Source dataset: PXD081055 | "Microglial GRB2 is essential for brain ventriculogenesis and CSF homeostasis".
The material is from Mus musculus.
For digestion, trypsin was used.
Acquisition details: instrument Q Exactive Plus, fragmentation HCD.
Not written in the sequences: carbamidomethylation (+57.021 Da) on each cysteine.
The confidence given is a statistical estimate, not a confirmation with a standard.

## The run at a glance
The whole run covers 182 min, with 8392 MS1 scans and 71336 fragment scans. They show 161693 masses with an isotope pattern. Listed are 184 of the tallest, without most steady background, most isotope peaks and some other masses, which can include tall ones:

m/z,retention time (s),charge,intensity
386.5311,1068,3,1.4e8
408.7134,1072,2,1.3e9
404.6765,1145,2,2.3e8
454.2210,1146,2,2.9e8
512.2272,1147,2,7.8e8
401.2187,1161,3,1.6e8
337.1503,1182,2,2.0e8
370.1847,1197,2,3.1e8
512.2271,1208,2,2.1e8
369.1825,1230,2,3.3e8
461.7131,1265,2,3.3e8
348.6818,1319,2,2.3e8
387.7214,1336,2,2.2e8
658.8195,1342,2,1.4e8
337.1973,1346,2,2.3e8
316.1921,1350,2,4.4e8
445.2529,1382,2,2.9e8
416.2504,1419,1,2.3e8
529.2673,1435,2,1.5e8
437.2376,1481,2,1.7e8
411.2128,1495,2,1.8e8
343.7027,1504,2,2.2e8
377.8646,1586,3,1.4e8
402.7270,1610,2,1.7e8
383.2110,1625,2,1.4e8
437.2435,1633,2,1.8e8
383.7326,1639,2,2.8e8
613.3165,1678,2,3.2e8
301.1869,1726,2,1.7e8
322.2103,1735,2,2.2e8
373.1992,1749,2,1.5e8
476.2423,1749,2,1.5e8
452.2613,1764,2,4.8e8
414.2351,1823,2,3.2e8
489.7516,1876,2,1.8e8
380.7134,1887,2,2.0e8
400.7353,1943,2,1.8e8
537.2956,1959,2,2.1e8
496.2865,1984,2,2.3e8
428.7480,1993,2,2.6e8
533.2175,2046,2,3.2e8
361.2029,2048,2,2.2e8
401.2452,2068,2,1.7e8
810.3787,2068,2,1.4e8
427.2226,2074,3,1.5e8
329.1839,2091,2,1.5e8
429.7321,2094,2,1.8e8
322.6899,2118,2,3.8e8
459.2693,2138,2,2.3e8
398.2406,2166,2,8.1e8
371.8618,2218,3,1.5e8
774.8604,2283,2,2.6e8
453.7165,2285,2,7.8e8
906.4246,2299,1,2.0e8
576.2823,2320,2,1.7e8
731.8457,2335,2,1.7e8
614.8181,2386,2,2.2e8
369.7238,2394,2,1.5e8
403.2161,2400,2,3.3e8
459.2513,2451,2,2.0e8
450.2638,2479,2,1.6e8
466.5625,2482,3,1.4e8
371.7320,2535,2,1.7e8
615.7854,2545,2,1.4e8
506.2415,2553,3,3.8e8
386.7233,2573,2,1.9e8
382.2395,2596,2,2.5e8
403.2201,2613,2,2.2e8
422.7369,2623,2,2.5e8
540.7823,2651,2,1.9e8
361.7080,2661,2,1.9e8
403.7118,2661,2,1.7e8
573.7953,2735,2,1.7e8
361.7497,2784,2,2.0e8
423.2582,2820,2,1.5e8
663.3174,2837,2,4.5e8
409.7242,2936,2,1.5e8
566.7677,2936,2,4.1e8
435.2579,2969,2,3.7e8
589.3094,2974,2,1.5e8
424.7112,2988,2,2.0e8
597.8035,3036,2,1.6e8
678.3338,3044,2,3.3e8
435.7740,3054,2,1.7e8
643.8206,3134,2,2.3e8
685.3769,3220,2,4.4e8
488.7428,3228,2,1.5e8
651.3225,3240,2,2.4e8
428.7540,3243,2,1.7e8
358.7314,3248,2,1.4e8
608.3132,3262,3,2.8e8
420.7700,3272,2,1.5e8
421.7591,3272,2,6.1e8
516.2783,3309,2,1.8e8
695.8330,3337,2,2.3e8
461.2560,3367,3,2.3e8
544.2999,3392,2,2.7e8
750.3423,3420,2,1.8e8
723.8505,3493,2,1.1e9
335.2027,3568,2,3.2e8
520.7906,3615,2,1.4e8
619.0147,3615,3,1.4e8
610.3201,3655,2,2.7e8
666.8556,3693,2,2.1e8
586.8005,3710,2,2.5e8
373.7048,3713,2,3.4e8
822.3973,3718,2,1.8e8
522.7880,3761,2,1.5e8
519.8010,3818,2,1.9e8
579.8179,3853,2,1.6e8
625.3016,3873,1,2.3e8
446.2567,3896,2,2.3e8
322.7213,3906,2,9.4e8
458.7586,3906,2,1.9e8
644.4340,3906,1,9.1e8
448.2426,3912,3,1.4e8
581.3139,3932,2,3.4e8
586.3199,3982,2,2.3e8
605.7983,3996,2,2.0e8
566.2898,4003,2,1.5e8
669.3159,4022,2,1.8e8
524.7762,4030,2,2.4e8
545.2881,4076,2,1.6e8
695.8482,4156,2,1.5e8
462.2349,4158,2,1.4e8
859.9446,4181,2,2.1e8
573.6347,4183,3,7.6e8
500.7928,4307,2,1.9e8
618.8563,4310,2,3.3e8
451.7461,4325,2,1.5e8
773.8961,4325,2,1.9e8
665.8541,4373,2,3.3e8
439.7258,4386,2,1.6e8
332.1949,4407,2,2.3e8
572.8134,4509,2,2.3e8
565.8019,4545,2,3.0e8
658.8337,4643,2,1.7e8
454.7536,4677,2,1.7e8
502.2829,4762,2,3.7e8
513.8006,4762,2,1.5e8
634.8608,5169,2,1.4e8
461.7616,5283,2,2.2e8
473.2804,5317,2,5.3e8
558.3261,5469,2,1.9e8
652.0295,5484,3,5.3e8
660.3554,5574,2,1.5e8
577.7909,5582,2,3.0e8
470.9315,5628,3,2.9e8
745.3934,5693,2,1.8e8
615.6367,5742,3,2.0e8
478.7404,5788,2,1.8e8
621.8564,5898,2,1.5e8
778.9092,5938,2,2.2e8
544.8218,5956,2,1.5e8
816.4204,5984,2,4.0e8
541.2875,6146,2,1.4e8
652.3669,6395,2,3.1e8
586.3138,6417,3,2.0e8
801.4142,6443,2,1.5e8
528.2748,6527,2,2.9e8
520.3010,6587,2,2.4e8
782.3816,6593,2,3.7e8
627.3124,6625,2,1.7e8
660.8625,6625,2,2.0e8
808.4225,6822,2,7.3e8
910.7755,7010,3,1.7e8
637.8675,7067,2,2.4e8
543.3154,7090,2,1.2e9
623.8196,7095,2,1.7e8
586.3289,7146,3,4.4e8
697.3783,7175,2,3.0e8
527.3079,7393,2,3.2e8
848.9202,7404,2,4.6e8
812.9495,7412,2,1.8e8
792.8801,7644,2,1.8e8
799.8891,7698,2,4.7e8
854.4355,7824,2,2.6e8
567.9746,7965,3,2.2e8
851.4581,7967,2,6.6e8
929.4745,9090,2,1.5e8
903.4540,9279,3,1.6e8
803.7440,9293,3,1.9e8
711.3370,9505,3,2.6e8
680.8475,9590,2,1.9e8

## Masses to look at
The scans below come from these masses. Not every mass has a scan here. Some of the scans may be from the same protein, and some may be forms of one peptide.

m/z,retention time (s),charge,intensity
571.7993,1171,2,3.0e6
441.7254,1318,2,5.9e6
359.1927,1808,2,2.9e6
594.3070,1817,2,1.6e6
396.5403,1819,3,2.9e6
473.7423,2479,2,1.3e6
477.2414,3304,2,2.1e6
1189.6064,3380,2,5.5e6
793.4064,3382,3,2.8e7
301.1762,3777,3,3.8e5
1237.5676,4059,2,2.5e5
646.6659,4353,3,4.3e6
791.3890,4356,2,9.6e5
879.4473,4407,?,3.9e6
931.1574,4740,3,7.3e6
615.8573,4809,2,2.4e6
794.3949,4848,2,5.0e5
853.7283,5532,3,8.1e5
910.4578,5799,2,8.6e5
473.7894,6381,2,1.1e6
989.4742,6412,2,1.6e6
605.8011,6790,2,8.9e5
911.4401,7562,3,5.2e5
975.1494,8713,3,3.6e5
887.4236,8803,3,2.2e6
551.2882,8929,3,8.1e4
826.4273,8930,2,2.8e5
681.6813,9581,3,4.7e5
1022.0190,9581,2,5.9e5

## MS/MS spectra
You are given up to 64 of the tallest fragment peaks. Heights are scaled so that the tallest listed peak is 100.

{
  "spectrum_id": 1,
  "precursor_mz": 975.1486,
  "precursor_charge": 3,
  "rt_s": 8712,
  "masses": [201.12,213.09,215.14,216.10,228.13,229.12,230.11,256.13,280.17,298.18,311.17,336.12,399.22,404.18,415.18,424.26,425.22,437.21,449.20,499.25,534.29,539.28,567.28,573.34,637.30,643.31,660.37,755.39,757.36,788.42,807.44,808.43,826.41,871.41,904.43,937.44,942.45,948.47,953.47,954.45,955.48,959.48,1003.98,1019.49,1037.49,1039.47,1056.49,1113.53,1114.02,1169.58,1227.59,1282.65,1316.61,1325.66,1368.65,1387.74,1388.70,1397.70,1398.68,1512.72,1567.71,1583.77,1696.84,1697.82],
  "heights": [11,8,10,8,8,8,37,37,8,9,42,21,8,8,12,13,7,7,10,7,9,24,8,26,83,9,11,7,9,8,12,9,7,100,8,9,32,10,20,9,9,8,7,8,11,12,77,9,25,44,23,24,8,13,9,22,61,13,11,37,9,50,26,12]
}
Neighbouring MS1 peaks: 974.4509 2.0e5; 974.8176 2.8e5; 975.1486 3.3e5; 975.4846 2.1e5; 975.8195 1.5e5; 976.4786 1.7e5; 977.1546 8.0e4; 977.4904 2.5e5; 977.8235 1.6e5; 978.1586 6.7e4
Ranking:
1. ATTPVNIDSQ(+0.98)AQLADDILNAPHPDMFK (low, 45%)
2. ATTPVN(+0.98)IDSQAQLADDILNAPHPDMFK (very low, 25%)
3. ATTPVNIDSQAQLADDILNAPHPDMFK at M+1 (very low, 20%)
Matched peaks (top candidate):
mz,ion
201.12,internal ID-28
213.09,internal PD
228.13,internal NI
229.12,internal ID
256.13,b3-18
280.17,internal TPV-18
298.18,internal TPV
311.17,internal PVN
399.22,internal TTPV
415.18,internal LADD
424.26,internal PVNI
425.22,y3
539.28,internal PVNID
567.28,b6-17
637.30,y5
871.41,y7
904.43,y16-17^2
942.45,y8
948.47,y17^2
1003.98,y18-18^2
1039.47,y9-17
1056.49,y9
1114.02,y20^2
1169.58,y10
1227.59,b12
1282.65,y11
1325.66,y24^2
1397.70,y12
1512.72,y13
1583.77,y14
1696.84,y15

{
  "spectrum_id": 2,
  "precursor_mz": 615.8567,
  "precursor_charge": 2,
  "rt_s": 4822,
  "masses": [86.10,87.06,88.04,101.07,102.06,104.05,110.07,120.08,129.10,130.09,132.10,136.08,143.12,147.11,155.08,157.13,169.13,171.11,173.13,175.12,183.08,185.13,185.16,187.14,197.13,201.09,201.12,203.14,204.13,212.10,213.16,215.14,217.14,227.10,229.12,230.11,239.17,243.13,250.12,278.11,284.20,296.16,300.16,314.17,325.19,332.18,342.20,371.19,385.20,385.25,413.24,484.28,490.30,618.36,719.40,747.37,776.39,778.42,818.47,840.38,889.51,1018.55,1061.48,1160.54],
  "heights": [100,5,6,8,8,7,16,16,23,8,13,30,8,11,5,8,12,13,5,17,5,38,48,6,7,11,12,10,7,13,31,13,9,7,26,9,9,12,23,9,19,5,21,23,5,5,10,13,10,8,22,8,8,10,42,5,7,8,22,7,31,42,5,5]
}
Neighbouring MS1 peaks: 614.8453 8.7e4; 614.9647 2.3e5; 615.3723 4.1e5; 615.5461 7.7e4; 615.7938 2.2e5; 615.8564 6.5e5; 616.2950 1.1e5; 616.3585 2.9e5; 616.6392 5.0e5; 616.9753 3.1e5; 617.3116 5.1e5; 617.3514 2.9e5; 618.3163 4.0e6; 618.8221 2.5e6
Ranking:
1. VLEAVTQTLTR (high, 99%)
Matched peaks:
mz,ion
86.10,Imm-L/I
101.07,Imm-Q
102.06,Imm-E
175.12,y1
185.16,a2
213.16,b2
296.16,internal LEA-18
300.16,internal EAV
314.17,internal LEA
342.20,b3
413.24,b4
490.30,y4
618.36,y5
719.40,y6
818.47,y7
889.51,y8
1018.55,y9

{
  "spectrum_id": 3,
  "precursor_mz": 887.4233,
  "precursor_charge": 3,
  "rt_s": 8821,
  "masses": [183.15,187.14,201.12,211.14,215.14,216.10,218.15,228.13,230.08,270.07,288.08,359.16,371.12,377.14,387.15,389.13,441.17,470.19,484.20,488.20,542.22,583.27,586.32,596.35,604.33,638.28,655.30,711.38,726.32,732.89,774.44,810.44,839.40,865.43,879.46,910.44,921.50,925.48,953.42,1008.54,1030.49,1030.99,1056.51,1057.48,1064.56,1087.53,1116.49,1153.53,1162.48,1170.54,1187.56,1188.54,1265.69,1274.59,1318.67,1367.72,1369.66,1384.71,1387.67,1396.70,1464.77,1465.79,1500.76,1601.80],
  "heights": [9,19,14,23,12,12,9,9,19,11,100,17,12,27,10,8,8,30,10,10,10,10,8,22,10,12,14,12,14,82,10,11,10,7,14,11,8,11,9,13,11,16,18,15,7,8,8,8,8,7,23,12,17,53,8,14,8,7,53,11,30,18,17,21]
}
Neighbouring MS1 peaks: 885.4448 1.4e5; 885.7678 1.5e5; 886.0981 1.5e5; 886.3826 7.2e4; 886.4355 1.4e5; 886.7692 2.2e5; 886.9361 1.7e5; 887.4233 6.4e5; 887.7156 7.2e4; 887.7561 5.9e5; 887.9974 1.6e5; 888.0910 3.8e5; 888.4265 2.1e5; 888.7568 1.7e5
Ranking:
1. DGDVTITNDGATILSMMDVDHQIAK (high, 99%)
Matched peaks:
mz,ion
187.14,internal TI-28
201.12,y2-17
215.14,internal TI
216.10,internal TN
218.15,y2
230.08,internal ND
270.07,b3-18
288.08,b3
359.16,a4
387.15,b4
470.19,b5-18
488.20,b5
583.27,b6-18
596.35,y5
711.38,y6
810.44,y7
865.43,y16^2
925.48,y8
1030.49,y19^2
1030.99,y19^2 isotope
1056.51,y9
1187.56,y10
1274.59,y11
1369.66,b14-17
1387.67,y12
1500.76,y13
1601.80,y14

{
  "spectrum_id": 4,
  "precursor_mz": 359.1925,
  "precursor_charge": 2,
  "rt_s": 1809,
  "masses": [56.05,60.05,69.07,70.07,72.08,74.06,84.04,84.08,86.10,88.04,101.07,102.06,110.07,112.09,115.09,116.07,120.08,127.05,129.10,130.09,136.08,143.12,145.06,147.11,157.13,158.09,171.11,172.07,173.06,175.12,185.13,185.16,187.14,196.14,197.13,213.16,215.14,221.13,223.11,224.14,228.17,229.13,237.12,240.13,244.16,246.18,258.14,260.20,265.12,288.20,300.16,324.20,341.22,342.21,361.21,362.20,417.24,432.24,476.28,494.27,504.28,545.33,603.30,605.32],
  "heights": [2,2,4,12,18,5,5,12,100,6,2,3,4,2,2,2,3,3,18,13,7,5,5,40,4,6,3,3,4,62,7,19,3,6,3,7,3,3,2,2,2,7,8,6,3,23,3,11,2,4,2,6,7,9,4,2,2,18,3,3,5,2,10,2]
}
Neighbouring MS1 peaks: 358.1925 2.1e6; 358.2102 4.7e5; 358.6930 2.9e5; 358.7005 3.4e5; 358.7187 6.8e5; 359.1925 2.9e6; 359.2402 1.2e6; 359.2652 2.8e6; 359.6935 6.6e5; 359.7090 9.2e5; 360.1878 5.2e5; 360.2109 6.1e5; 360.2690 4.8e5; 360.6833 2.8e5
Ranking:
1. DGIADVK (high, 99%)
Matched peaks:
mz,ion
72.08,Imm-V
84.08,Imm-K-17
86.10,Imm-L/I
88.04,a1
129.10,y1-18
130.09,y1-17
143.12,internal GI-28
145.06,a2
147.11,y1
157.13,internal IA-28
171.11,internal GI
173.06,b2
185.13,internal IA
228.17,y2-18
246.18,y2
258.14,a3
300.16,internal IAD
361.21,y3
432.24,y4
545.33,y5

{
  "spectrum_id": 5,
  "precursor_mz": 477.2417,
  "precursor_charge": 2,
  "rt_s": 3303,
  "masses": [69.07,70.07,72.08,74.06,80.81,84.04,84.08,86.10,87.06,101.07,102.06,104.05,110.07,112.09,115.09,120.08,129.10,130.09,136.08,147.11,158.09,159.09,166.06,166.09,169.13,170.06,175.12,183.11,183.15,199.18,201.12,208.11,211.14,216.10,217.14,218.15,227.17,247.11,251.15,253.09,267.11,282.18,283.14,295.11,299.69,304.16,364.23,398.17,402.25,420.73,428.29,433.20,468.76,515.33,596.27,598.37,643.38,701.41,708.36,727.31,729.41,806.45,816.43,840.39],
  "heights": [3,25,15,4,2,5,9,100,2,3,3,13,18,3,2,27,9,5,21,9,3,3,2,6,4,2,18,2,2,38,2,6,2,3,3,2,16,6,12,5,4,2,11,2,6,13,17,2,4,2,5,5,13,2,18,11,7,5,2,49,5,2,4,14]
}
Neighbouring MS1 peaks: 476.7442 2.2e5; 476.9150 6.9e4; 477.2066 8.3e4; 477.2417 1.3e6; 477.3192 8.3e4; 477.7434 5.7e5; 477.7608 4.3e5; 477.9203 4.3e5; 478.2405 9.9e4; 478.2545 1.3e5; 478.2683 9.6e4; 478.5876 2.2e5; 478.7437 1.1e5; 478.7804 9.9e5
Ranking:
1. ILMYEER (high, 99%)
Matched peaks:
mz,ion
84.04,Imm-E-18
86.10,Imm-L/I
102.06,Imm-E
104.05,Imm-M
112.09,Imm-R-17
136.08,Imm-Y
158.09,y1-17
175.12,y1
199.18,a2
227.17,b2
267.11,internal MY-28
295.11,internal MY
304.16,y2
433.20,y3
596.27,y4
727.31,y5
840.39,y6

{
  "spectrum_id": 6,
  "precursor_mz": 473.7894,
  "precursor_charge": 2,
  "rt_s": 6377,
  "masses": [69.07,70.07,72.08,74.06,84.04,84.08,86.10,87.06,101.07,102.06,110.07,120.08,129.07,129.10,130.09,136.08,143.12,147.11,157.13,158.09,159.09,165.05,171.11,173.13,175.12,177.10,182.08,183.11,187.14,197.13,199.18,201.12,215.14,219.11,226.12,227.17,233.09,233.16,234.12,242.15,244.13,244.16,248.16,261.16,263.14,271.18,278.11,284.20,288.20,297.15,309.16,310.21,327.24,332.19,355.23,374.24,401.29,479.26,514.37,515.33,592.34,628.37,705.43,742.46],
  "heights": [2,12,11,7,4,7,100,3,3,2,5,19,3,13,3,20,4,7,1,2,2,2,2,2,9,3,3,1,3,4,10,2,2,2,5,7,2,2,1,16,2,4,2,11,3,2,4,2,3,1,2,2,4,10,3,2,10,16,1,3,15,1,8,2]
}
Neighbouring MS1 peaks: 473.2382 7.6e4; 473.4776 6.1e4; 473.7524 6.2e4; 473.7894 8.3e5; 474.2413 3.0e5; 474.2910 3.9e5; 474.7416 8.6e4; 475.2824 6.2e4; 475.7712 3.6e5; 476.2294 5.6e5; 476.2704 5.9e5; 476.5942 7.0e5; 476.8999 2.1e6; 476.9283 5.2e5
Ranking:
1. AGLLIFANK (fairly high, 95%)
Matched peaks:
mz,ion
84.08,Imm-K-17
86.10,Imm-L/I
87.06,Imm-N
101.07,a2
120.08,Imm-F
129.07,b2
129.10,y1-18
130.09,y1-17
143.12,internal GL-28
147.11,y1
171.11,internal GL
199.18,internal LL-28
219.11,internal FA
227.17,internal LL
242.15,b3
244.13,y2-17
261.16,y2
284.20,internal GLL
327.24,a4
332.19,y3
355.23,b4
374.24,internal LIF
479.26,y4
592.34,y5
705.43,y6

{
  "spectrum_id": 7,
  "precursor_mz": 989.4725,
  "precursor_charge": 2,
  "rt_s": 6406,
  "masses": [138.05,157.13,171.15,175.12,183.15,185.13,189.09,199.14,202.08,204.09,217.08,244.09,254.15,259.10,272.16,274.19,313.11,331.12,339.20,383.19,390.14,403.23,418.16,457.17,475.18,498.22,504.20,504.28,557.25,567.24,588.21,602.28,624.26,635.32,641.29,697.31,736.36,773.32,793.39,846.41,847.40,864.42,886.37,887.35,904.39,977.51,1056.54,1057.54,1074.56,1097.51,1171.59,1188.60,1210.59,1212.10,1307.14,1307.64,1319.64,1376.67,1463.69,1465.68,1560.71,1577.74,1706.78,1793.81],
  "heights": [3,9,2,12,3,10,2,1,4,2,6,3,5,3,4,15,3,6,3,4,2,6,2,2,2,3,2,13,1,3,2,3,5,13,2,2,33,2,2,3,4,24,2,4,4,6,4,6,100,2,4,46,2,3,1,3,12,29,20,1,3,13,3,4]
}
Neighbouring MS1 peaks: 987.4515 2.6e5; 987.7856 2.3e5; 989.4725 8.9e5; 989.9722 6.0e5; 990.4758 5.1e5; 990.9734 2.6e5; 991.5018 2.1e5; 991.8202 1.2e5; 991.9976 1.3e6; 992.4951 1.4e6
Ranking:
1. ALSENSGMNPIQTMTEVR (high, 99%)
Matched peaks:
mz,ion
157.13,a2
175.12,y1
185.13,b2
189.09,internal SE-28
202.08,internal NS
217.08,internal SE
244.09,internal EN
254.15,b3-18
259.10,internal NSG
272.16,b3
274.19,y2
313.11,internal SEN-18
331.12,internal SEN
339.20,internal PIQ
383.19,b4-18
390.14,internal NSGM
403.23,y3
418.16,internal SENS
498.22,b5-17
504.28,y4
602.28,b6
635.32,y5
641.29,b7-18
736.36,y6
773.32,b8-17
846.41,y7-18
847.40,y7-17
864.42,y7
886.37,b9-18
887.35,b9-17
904.39,b9
977.51,y8
1056.54,y9-18
1057.54,y9-17
1074.56,y9
1188.60,y10
1319.64,y11
1376.67,y12
1463.69,y13
1560.71,y14-17
1577.74,y14
1706.78,y15
1793.81,y16

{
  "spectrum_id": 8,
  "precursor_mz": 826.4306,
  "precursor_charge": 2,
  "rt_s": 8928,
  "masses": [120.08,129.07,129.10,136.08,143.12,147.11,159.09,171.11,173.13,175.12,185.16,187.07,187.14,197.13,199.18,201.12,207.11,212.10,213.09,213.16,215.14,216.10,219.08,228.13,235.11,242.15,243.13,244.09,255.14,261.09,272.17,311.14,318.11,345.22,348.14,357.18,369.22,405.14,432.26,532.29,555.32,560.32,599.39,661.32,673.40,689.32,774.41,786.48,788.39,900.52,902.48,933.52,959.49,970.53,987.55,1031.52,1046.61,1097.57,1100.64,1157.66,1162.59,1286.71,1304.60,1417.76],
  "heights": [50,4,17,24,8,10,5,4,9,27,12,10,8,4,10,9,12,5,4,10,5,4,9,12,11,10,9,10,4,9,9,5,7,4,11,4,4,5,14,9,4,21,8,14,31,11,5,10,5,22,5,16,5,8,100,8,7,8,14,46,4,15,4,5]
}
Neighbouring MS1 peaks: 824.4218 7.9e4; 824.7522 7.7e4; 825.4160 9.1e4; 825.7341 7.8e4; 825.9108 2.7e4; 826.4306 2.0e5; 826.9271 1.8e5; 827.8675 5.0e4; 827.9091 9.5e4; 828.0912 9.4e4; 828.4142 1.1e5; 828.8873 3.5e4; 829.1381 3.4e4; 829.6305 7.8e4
Ranking:
1. FSMEGISNILQSGIR (high, 99%)
Matched peaks:
mz,ion
120.08,Imm-F
143.12,internal GI-28
171.11,internal GI
173.13,internal IS-28
175.12,y1
187.07,internal EG
201.12,internal IS
207.11,a2
216.10,internal QS
219.08,internal SM
228.13,internal NI
235.11,b2
242.15,internal LQ
261.09,internal ME
318.11,internal MEG
345.22,y3
348.14,b3-18
405.14,internal SMEG
432.26,y4
560.32,y5
673.40,y6
786.48,y7
900.52,y8
970.53,y9-17
987.55,y9
1100.64,y10
1157.66,y11
1286.71,y12
1417.76,y13

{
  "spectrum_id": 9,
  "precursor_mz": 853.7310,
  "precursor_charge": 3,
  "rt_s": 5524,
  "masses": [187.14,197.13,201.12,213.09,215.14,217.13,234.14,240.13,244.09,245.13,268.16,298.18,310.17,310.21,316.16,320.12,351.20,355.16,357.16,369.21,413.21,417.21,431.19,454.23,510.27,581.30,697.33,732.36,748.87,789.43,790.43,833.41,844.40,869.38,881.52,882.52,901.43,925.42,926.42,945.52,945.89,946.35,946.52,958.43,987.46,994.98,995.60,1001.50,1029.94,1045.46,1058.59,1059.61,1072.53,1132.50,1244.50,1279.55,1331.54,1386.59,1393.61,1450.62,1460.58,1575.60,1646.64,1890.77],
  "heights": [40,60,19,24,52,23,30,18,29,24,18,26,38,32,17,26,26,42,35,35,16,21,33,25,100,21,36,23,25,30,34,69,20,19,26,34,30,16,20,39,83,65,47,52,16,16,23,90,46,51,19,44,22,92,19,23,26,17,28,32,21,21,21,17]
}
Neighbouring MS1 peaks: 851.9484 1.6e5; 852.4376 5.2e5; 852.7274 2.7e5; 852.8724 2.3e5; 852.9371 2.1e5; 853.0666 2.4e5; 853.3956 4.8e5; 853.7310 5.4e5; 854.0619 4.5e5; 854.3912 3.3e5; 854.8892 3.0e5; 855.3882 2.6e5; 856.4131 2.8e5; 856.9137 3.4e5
Ranking:
1. LTLTAPAPFADESSCQCQAPHEK at M+1 (high, 99%)
Matched peaks:
mz,ion
187.14,a2
197.13,b2-18
215.14,b2
240.13,internal APA
310.21,b3-18
316.16,internal APF
413.21,y3
431.19,internal PFAD
510.27,y4
581.30,y5
869.38,y7
945.89,y16^2
1029.94,y18^2
1244.50,y10
1331.54,y11
1460.58,y12
1575.60,y13
1646.64,y14
1890.77,y16

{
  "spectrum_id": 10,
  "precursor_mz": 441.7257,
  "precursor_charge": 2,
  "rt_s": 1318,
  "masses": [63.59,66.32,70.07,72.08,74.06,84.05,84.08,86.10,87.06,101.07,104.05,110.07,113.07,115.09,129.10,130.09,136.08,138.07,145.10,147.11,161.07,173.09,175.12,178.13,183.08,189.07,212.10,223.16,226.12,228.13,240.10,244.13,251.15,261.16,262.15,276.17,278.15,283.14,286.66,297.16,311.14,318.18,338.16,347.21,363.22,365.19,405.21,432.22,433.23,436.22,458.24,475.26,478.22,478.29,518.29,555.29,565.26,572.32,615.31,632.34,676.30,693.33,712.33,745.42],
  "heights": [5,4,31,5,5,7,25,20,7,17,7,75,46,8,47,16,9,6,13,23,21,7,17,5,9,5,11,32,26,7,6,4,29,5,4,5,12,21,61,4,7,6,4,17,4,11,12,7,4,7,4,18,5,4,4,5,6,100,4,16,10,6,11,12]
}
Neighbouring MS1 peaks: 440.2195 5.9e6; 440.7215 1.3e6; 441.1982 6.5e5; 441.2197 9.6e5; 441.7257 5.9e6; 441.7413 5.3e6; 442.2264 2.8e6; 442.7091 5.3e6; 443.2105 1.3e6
Ranking:
1. (-17.03)-QAGAPQATR (high, 99%)
Matched peaks:
mz,ion
70.07,Imm-P
74.06,Imm-T
84.05,a1
101.07,Imm-Q
175.12,y1
183.08,b2
212.10,a3
226.12,internal GAP
240.10,b3
276.17,y2
278.15,y5-17^2
283.14,a4
286.66,y5^2
297.16,internal APQ
311.14,b4
458.24,y4-17
475.26,y4
555.29,y5-17
572.32,y5
Probably co-isolated: HLNLSGNK, 2+, precursor 441.74. Ions: y1 147.11, b2 251.15, y2 261.16, y3 318.18, y4 405.21, y5 518.29, y6 632.34, y7 745.42

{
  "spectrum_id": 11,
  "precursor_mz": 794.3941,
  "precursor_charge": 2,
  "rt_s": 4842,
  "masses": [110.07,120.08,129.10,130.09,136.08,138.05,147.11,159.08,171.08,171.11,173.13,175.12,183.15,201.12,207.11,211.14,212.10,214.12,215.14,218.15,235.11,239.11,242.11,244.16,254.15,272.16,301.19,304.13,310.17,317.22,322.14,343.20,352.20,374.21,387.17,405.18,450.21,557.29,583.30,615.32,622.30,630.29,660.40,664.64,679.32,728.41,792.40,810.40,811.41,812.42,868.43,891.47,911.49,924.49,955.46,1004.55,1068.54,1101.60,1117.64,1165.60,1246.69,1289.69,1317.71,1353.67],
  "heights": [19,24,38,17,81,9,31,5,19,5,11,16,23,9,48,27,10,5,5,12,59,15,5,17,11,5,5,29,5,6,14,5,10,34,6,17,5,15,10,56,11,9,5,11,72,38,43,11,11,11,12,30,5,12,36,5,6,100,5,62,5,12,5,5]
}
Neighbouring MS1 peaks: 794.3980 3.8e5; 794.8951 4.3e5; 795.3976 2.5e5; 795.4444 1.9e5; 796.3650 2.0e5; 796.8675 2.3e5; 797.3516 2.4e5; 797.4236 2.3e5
Ranking:
1. YASTPLYLGATAGM(+15.99)R (high, 99%)
Matched peaks:
mz,ion
136.08,Imm-Y
171.11,internal LG
175.12,y1
183.15,internal PL-28
207.11,a2
211.14,internal PL
235.11,b2
304.13,b3-18
322.14,b3
374.21,internal PLY
405.18,b4-18
450.21,y4
583.30,y11^2
615.32,b6-18
622.30,y6
679.32,y7
728.41,y8-64
792.40,y8
955.46,y9
1004.55,y10-64
1068.54,y10
1101.60,y11-64
1165.60,y11
1353.67,y13
Probably co-isolated: ASLAETDKITLEVAK, 2+, precursor 794.95. Ions: y1 147.11, b2 159.08, y2 218.15, b3 272.16, y3 317.22, b4 343.20, y10 1117.64, y11 1246.69

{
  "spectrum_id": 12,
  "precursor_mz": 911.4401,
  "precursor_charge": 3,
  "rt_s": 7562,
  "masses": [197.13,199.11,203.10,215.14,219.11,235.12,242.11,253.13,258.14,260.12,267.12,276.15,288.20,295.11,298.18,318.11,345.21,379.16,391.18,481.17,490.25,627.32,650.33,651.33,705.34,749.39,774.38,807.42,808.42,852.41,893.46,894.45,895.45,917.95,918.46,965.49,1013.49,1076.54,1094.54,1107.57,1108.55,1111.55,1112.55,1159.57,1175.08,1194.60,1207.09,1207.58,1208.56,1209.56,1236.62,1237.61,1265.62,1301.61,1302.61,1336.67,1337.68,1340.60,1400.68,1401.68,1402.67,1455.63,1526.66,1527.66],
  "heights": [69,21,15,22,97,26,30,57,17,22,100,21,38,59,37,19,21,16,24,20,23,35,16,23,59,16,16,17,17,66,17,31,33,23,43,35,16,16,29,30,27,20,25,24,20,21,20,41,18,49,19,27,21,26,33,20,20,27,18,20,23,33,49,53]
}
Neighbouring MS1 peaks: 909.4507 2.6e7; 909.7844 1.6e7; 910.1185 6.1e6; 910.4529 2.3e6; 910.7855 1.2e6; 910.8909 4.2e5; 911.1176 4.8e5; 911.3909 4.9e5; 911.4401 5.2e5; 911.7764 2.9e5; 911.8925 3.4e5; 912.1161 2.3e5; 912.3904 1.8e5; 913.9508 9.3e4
Ranking:
1. SSFGIQEFPACIQASPVHFPNGSPR at M+2 (medium, 70%)
2. SSFGIQ(+0.98)EFPACIQASPVHFPNGSPR at M+1 (very low, 10%)
3. SSFGIQEFPACIQ(+0.98)ASPVHFPNGSPR at M+1 (very low, 10%)
Matched peaks (top candidate):
mz,ion
379.16,b4
627.32,y6
774.38,y7
917.95,y17^2
918.46,y17^2 isotope
1107.57,y10
1194.60,y11
1265.62,y12

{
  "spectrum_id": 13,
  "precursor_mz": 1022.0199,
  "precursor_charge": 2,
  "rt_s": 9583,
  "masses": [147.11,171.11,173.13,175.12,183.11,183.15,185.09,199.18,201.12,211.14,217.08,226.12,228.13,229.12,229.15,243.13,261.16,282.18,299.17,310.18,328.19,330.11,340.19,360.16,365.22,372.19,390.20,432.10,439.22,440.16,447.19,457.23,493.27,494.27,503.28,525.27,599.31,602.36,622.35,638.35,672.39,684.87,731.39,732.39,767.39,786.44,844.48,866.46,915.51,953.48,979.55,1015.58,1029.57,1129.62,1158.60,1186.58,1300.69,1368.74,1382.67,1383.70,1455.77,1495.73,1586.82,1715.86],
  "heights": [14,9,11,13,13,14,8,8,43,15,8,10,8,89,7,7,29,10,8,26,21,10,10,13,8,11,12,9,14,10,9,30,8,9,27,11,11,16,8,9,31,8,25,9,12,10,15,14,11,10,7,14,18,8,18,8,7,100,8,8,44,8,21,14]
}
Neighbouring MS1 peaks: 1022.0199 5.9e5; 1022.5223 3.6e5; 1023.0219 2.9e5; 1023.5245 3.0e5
Ranking:
1. EVVEMSPLENAIEVLENK (high, 99%)
Matched peaks:
mz,ion
147.11,y1
183.15,internal PL-28
185.09,internal SP
201.12,a2
211.14,internal PL
229.12,b2
243.13,internal LE
261.16,y2
299.17,internal NAI
310.18,b3-18
328.19,b3
340.19,internal PLE
360.16,internal VEM
372.19,y3-18
390.20,y3
439.22,b4-18
447.19,internal VEMS
457.23,b4
503.28,y4
525.27,internal PLENA
602.36,y5
638.35,internal PLENAI
684.87,y12^2
731.39,y6
844.48,y7
915.51,y8
1029.57,y9
1158.60,y10
1368.74,y12
1455.77,y13
1586.82,y14
1715.86,y15

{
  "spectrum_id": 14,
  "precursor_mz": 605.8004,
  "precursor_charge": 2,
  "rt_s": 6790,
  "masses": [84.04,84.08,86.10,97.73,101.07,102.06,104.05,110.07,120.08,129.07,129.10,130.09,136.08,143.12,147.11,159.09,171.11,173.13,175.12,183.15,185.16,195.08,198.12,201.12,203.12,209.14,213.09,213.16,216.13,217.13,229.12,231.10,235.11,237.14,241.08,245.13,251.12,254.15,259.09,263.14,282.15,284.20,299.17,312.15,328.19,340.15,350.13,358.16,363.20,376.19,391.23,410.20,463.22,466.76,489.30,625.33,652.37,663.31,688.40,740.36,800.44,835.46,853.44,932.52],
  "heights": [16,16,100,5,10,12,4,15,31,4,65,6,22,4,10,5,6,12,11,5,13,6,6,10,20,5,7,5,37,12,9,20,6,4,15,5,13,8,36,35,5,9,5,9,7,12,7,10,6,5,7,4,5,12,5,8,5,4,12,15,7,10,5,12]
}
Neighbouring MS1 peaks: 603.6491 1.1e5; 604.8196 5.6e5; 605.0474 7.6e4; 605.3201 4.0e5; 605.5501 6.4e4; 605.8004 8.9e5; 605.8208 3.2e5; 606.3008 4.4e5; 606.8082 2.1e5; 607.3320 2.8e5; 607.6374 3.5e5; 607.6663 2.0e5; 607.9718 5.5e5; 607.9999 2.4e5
Ranking:
1. EEVIDFSKPF (high, 99%)
Matched peaks:
mz,ion
84.04,Imm-E-18
84.08,Imm-K-17
86.10,Imm-L/I
102.06,a1
120.08,Imm-F
231.10,a2
241.08,b2-18
245.13,y2-18
259.09,b2
263.14,y2
328.19,internal VID
340.15,b3-18
350.13,internal DFS
358.16,b3
363.20,internal FSK
376.19,internal IDF
391.23,y3
463.22,internal IDFS
625.33,y5
740.36,y6
853.44,y7

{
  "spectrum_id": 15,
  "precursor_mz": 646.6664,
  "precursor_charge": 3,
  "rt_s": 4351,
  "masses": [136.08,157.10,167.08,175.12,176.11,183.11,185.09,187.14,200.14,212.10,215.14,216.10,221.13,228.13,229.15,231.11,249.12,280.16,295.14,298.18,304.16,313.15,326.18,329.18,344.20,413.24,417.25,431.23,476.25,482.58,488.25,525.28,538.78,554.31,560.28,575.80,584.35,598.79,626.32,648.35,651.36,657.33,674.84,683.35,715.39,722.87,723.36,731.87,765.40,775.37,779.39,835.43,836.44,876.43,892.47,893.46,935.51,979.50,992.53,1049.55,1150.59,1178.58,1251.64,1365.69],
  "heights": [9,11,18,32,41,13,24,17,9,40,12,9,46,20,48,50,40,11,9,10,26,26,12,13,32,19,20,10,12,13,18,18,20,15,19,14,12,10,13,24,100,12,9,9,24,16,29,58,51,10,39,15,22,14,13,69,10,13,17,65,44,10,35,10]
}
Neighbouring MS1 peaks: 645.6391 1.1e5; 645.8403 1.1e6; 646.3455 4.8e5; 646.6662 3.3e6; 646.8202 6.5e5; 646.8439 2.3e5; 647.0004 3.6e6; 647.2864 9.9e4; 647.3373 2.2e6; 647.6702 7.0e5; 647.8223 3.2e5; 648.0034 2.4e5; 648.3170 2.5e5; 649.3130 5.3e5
Ranking:
1. FTLNPNTTGVQNPHIER (high, 99%)
Matched peaks:
mz,ion
157.10,internal GV
175.12,y1
187.14,internal TL-28
200.14,internal LN-28
212.10,internal NP
215.14,internal TL
216.10,internal NT
221.13,a2
228.13,internal LN
231.11,b2-18
249.12,b2
295.14,internal PNT-18
304.16,y2
313.15,internal PNT
329.18,internal TLN
344.20,b3-18
417.25,y3
476.25,b4
488.25,y8-17^2
525.28,y9^2
554.31,y4
575.80,y10^2
626.32,y11^2
651.36,y5
674.84,y12-17^2
683.35,y12^2
722.87,y13-18^2
723.36,y13-17^2
731.87,y13^2
765.40,y6
836.44,y15-18^2
876.43,y7-17
893.46,y7
992.53,y8
1049.55,y9
1150.59,y10
1251.64,y11
1365.69,y12
Probably co-isolated: TDPSIMGGM(+15.99)IVR, 2+, precursor 646.82. Ions: y6 648.35, y7 779.39, y8 892.47, y9 979.50

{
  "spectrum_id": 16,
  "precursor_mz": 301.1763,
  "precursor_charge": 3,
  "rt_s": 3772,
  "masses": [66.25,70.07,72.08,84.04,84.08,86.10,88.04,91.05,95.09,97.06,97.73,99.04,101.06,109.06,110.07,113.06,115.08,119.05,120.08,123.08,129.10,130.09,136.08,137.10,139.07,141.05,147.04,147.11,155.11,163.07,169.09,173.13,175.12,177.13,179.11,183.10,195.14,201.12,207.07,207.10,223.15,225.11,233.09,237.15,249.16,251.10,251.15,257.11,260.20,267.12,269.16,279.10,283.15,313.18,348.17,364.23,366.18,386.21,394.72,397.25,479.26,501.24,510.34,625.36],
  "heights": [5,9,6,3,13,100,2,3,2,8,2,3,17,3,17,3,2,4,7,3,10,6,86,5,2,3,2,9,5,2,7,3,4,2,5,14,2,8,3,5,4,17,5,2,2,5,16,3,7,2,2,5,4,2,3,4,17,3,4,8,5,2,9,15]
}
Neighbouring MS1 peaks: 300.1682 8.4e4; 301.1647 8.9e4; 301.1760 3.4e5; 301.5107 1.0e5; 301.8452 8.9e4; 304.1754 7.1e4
Ranking:
1. LYDLHLK (high, 99%)
Matched peaks:
mz,ion
84.08,Imm-K-17
86.10,Imm-L/I
88.04,Imm-D
110.07,Imm-H
129.10,y1-18
130.09,y1-17
136.08,Imm-Y
147.11,y1
223.15,internal LH-28
249.16,a2
251.10,internal YD-28
251.15,internal LH
260.20,y2
279.10,internal YD
313.18,y5^2
364.23,internal LHL
366.18,internal DLH
386.21,y6-17^2
394.72,y6^2
397.25,y3
479.26,internal DLHL
510.34,y4
625.36,y5

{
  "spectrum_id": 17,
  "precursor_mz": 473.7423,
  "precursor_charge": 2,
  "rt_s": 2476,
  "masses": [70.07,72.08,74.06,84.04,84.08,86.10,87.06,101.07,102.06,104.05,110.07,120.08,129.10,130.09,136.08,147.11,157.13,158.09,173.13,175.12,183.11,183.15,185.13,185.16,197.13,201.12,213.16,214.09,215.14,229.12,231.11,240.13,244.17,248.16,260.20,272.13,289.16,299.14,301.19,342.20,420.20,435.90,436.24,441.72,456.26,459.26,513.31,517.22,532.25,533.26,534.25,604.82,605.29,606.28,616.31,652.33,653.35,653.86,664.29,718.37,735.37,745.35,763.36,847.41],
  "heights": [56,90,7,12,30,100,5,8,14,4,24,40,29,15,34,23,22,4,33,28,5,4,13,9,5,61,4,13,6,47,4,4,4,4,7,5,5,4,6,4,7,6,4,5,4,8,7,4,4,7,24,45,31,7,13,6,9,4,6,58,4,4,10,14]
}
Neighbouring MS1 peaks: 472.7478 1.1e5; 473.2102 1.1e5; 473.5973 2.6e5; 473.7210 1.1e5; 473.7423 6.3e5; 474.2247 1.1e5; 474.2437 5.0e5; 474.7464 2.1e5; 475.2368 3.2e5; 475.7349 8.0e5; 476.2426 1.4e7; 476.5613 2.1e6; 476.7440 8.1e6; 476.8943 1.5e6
Ranking:
1. VELANMNR (high, 99%)
Matched peaks:
mz,ion
72.08,Imm-V
84.04,Imm-E-18
86.10,Imm-L/I
87.06,Imm-N
102.06,Imm-E
104.05,Imm-M
157.13,internal LA-28
158.09,y1-17
175.12,y1
185.13,internal LA
201.12,a2
229.12,b2
272.13,y2-17
289.16,y2
342.20,b3
420.20,y3
517.22,y4-17
534.25,y4
718.37,y6
847.41,y7

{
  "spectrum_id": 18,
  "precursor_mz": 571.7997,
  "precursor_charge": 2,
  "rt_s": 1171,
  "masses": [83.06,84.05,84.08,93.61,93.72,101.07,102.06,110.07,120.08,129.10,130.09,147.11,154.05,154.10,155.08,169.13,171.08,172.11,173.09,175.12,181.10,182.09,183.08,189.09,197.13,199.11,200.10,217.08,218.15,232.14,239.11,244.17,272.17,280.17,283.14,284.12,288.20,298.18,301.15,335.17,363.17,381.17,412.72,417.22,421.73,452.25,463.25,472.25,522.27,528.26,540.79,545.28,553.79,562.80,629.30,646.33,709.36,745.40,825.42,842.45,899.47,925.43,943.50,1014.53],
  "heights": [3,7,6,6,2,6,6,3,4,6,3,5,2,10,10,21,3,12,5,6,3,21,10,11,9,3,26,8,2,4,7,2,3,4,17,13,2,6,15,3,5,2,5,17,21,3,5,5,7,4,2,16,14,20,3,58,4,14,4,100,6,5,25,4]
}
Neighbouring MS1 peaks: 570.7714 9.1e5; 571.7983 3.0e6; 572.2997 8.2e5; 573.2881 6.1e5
Ranking:
1. QATPVTQGQGR (high, 99%)
Matched peaks:
mz,ion
84.05,Imm-Q-17
101.07,a1
155.08,internal AT-18
169.13,internal PV-28
172.11,a2
173.09,internal AT
175.12,y1
181.10,internal TP-18
182.09,b2-18
183.08,b2-17
197.13,internal PV
199.11,internal TP
200.10,b2
232.14,y2
280.17,internal TPV-18
283.14,b3-18
284.12,b3-17
298.18,internal TPV
301.15,b3
381.17,b4-17
412.72,y8-18^2
417.22,y4
421.73,y8^2
463.25,y9-18^2
472.25,y9^2
528.26,y5-17
545.28,y5
562.80,precursor-18^2
629.30,y6-17
646.33,y6
709.36,b7-17
745.40,y7
825.42,y8-17
842.45,y8
943.50,y9
1014.53,y10

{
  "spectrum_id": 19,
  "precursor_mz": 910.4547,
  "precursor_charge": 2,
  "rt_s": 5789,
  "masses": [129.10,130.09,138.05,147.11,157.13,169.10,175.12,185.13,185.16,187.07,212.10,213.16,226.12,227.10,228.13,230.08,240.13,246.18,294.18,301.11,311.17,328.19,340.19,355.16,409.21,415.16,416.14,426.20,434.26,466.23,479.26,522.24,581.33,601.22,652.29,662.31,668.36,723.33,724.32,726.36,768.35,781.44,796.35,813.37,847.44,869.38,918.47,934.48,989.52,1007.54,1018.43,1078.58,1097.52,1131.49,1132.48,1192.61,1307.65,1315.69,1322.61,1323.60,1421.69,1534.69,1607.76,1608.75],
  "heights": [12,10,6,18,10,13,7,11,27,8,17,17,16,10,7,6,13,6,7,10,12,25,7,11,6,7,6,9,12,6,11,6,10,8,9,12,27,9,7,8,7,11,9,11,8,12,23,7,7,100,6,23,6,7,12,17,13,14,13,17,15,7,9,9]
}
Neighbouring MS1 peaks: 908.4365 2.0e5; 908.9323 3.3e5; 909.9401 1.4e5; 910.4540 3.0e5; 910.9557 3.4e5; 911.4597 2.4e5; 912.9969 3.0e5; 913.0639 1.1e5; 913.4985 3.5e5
Ranking:
1. VLDANDNAPEISFSTVK (high, 99%)
Matched peaks:
mz,ion
129.10,y1-18
130.09,y1-17
147.11,y1
169.10,internal AP
185.16,a2
187.07,internal DA
213.16,b2
227.10,internal PE
230.08,internal ND
246.18,y2
301.11,internal DAN
328.19,b3
340.19,internal PEI
415.16,internal ANDN
416.14,internal DAND
434.26,y4
581.33,y5
668.36,y6
724.32,b7-18
781.44,y7
796.35,b8-17
813.37,b8
989.52,y9-18
1007.54,y9
1078.58,y10
1192.61,y11
1307.65,y12
1421.69,y13
1607.76,y15

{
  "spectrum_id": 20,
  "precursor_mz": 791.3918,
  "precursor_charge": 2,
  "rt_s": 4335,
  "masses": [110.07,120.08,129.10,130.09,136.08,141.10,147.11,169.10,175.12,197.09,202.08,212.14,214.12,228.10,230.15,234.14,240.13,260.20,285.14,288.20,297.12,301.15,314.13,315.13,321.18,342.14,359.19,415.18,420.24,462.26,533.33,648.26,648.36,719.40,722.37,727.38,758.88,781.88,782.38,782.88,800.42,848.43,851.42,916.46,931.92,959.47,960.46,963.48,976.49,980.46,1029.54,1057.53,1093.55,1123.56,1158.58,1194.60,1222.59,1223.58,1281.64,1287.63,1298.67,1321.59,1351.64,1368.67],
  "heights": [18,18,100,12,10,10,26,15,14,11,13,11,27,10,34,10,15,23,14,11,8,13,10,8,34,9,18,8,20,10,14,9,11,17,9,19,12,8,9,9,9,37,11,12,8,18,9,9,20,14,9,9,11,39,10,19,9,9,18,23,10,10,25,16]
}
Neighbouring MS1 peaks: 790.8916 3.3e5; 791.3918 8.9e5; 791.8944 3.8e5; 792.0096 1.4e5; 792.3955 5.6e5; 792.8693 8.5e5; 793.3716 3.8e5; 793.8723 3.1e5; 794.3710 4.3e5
Ranking:
1. VNSSAFQEADIVSSK (high, 99%)
Matched peaks:
mz,ion
120.08,Imm-F
129.10,y1-18
130.09,y1-17
147.11,y1
197.09,b2-17
202.08,internal NS
214.12,b2
234.14,y2
301.15,b3
321.18,y3
420.24,y4
533.33,y5
648.36,y6
719.40,y7
782.38,precursor-18^2
782.88,precursor-17^2
848.43,y8
959.47,y9-17
976.49,y9
1123.56,y10
1194.60,y11
1281.64,y12
1351.64,y13-17
1368.67,y13

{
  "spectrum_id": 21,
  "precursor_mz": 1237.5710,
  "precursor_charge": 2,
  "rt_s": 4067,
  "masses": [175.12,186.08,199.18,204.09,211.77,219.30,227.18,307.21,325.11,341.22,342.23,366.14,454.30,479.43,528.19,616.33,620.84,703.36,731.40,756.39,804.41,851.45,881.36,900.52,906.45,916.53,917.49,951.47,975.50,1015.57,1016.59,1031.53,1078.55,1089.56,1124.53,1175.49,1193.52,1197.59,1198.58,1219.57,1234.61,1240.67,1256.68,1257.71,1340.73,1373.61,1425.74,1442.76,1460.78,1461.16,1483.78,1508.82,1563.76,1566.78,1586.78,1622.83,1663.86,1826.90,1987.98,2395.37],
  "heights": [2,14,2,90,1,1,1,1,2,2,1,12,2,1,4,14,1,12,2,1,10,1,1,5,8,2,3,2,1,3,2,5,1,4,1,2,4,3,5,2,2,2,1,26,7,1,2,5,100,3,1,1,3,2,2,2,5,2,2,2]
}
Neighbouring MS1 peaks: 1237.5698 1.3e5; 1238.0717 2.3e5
Ranking:
1. LLN(+1216.42)LTSPEATAK (fairly high, 90%)
Matched peaks:
mz,ion
186.08,ox HexNAc-H2O
199.18,a2
204.09,ox HexNAc
227.18,b2
341.22,b3
366.14,ox HexHexNAc
454.30,b4
528.19,ox Hex2HexNAc
616.33,y6
703.36,y7
804.41,y8
851.45,b8-17
917.49,y9
1031.53,y10
1257.71,Y0
1460.78,Y1
1663.86,Y2
1987.98,Y4

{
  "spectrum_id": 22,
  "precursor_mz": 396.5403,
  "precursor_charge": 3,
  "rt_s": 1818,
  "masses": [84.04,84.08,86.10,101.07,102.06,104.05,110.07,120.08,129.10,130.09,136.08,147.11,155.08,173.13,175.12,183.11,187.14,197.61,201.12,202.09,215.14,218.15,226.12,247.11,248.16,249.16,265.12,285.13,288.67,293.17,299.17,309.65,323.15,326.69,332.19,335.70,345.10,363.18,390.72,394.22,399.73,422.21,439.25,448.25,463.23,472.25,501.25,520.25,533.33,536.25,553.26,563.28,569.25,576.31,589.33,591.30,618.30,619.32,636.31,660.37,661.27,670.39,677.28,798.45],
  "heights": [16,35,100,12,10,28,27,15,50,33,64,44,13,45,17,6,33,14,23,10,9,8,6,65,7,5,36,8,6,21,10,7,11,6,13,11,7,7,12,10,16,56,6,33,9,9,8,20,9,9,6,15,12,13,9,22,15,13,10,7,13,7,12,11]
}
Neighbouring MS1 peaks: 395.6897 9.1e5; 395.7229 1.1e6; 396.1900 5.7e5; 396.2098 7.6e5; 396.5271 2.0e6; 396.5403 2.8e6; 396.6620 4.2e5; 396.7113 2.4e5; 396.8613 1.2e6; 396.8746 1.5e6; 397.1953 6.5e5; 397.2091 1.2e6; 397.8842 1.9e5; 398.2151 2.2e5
Ranking:
1. EYPGAHTATIK (high, 99%)
Matched peaks:
mz,ion
84.04,Imm-E-18
84.08,Imm-K-17
86.10,Imm-L/I
102.06,a1
110.07,Imm-H
129.10,y1-18
130.09,y1-17
136.08,Imm-Y
147.11,y1
226.12,internal PGA
265.12,a2
299.17,y9^3
326.69,y6-18^2
335.70,y6^2
363.18,internal PGAH
390.72,y8-18^2
399.73,y8^2
439.25,y9-18^2
448.25,y9^2
533.33,y5
670.39,y6
798.45,y8

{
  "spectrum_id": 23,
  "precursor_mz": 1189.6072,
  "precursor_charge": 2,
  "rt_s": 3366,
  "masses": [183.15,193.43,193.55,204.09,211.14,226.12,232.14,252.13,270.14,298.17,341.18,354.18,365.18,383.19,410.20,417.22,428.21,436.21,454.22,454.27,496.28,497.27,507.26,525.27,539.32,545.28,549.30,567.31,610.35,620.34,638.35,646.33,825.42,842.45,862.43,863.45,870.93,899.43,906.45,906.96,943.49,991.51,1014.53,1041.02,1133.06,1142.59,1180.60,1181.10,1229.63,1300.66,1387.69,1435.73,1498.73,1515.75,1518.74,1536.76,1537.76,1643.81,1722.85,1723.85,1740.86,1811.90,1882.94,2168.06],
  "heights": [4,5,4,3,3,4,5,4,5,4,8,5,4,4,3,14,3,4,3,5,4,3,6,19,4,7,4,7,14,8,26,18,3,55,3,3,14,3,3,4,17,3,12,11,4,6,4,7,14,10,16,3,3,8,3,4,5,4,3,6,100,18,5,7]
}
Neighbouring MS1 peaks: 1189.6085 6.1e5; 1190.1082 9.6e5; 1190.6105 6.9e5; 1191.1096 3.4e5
Compared with scan 18, this peptide measures about 1235.61 Da heavier. The peaks in common include scan 18's y2, y4, y5, y6, y8, y9 and y10. Moved by the same mass: that scan's b3 to 1536.76 (b16 here).
Ranking:
1. LPSPTAAPQQSASQATPVTQGQGR (high, 99%)
Matched peaks:
mz,ion
183.15,a2
211.14,b2
226.12,internal PQ
232.14,y2
252.13,internal PTA-18
270.14,internal PTA
298.17,b3
341.18,internal PTAA
354.18,internal PQQ
383.19,internal PSPT
417.22,y4
496.28,b5
525.27,internal PSPTAA
539.32,a6
545.28,y5
549.30,b6-18
567.31,b6
610.35,a7
620.34,b7-18
638.35,b7
646.33,y6
825.42,y8-17
842.45,y8
862.43,y17-17^2
870.93,y17^2
906.45,y18^2
906.96,y18^2 isotope
943.49,y9
1014.53,y10
1041.02,y21^2
1133.06,y23^2
1142.59,y11
1180.60,precursor-18^2
1181.10,precursor-17^2
1229.63,y12
1300.66,y13
1387.69,y14
1498.73,y15-17
1515.75,y15
1518.74,b16-18
1536.76,b16
1537.76,b16 isotope
1643.81,y16
1722.85,y17-18
1723.85,y17-17
1740.86,y17
1811.90,y18
1882.94,y19
2168.06,y22

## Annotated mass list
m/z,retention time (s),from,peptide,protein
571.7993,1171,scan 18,QATPVTQGQGR,Syn1
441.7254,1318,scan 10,(-17.03)-QAGAPQATR,Syn1
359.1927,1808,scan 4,DGIADVK,Sugt1
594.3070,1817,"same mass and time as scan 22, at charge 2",EYPGAHTATIK,Gria2
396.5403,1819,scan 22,EYPGAHTATIK,Gria2
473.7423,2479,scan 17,VELANMNR,Uba5
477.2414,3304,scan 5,ILMYEER,Map2k4
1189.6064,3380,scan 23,LPSPTAAPQQSASQATPVTQGQGR,Syn1
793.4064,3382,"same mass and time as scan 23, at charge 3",LPSPTAAPQQSASQATPVTQGQGR,Syn1
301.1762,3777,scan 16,LYDLHLK,Dock4
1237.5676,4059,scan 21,LLN(+1216.42)LTSPEATAK,Entpd2
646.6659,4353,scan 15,FTLNPNTTGVQNPHIER,Map2k4
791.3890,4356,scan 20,VNSSAFQEADIVSSK,Pcdh10
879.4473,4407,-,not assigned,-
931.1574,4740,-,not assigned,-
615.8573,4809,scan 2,VLEAVTQTLTR,Entpd2
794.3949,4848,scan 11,YASTPLYLGATAGM(+15.99)R,Entpd2
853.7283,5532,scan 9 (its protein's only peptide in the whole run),LTLTAPAPFADESSCQCQAPHEK at M+1,Pcyt1b (rests on one peptide)
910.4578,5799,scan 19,VLDANDNAPEISFSTVK,Pcdh10
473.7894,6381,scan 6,AGLLIFANK,Arl5a
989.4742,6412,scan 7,ALSENSGMNPIQTMTEVR,Cct5
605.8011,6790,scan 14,EEVIDFSKPF,Gria2 (or a close relative)
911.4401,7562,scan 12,SSFGIQEFPACIQASPVHFPNGSPR at M+2 (uncertain),Dock4
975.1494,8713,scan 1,ATTPVNIDSQ(+0.98)AQLADDILNAPHPDMFK (modification uncertain),Rgs12
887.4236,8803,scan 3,DGDVTITNDGATILSMMDVDHQIAK,Cct5
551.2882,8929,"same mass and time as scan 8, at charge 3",FSMEGISNILQSGIR,Fez1
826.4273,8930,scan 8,FSMEGISNILQSGIR,Fez1
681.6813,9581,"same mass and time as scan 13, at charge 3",EVVEMSPLENAIEVLENK,Dock4
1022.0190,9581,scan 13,EVVEMSPLENAIEVLENK,Dock4

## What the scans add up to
- Scans 2, 11 and 21: 3 peptides of Ectonucleoside triphosphate diphosphohydrolase 2 (Entpd2, O55026). These scans cover residues 112-149 of its 495 residues.
- Scans 3 and 7: 2 peptides of T-complex protein 1 subunit epsilon (Cct5, P80316). These scans cover residues 65-89 and 461-478 of its 541 residues.
- Scans 5 and 15: 2 peptides of Dual specificity mitogen-activated protein kinase kinase 4 (Map2k4, P47809). These scans cover residues 57-73 and 365-371 of its 397 residues.
- Scans 10, 18 and 23: 3 peptides of Synapsin-1 (Syn1, O88935). These scans cover residues 508-531 and 557-565 of its 706 residues.
- Scans 12, 13 and 16: 3 peptides of Dedicator of cytokinesis protein 4 (Dock4, P59764). These scans cover residues 1215-1221, 1471-1488 and 1594-1618 of its 1978 residues.
- Scans 14 and 22: 2 peptides of Glutamate receptor 2 (Gria2, P23819). These scans cover residues 284-294 and 507-516 of its 883 residues. 1 of the peptides could also come from a close relative.
- Scans 19 and 20: 2 peptides of MKIAA1400 protein (Pcdh10, Q80TE2). These scans cover residues 406-422 and 953-967 of its 1098 residues.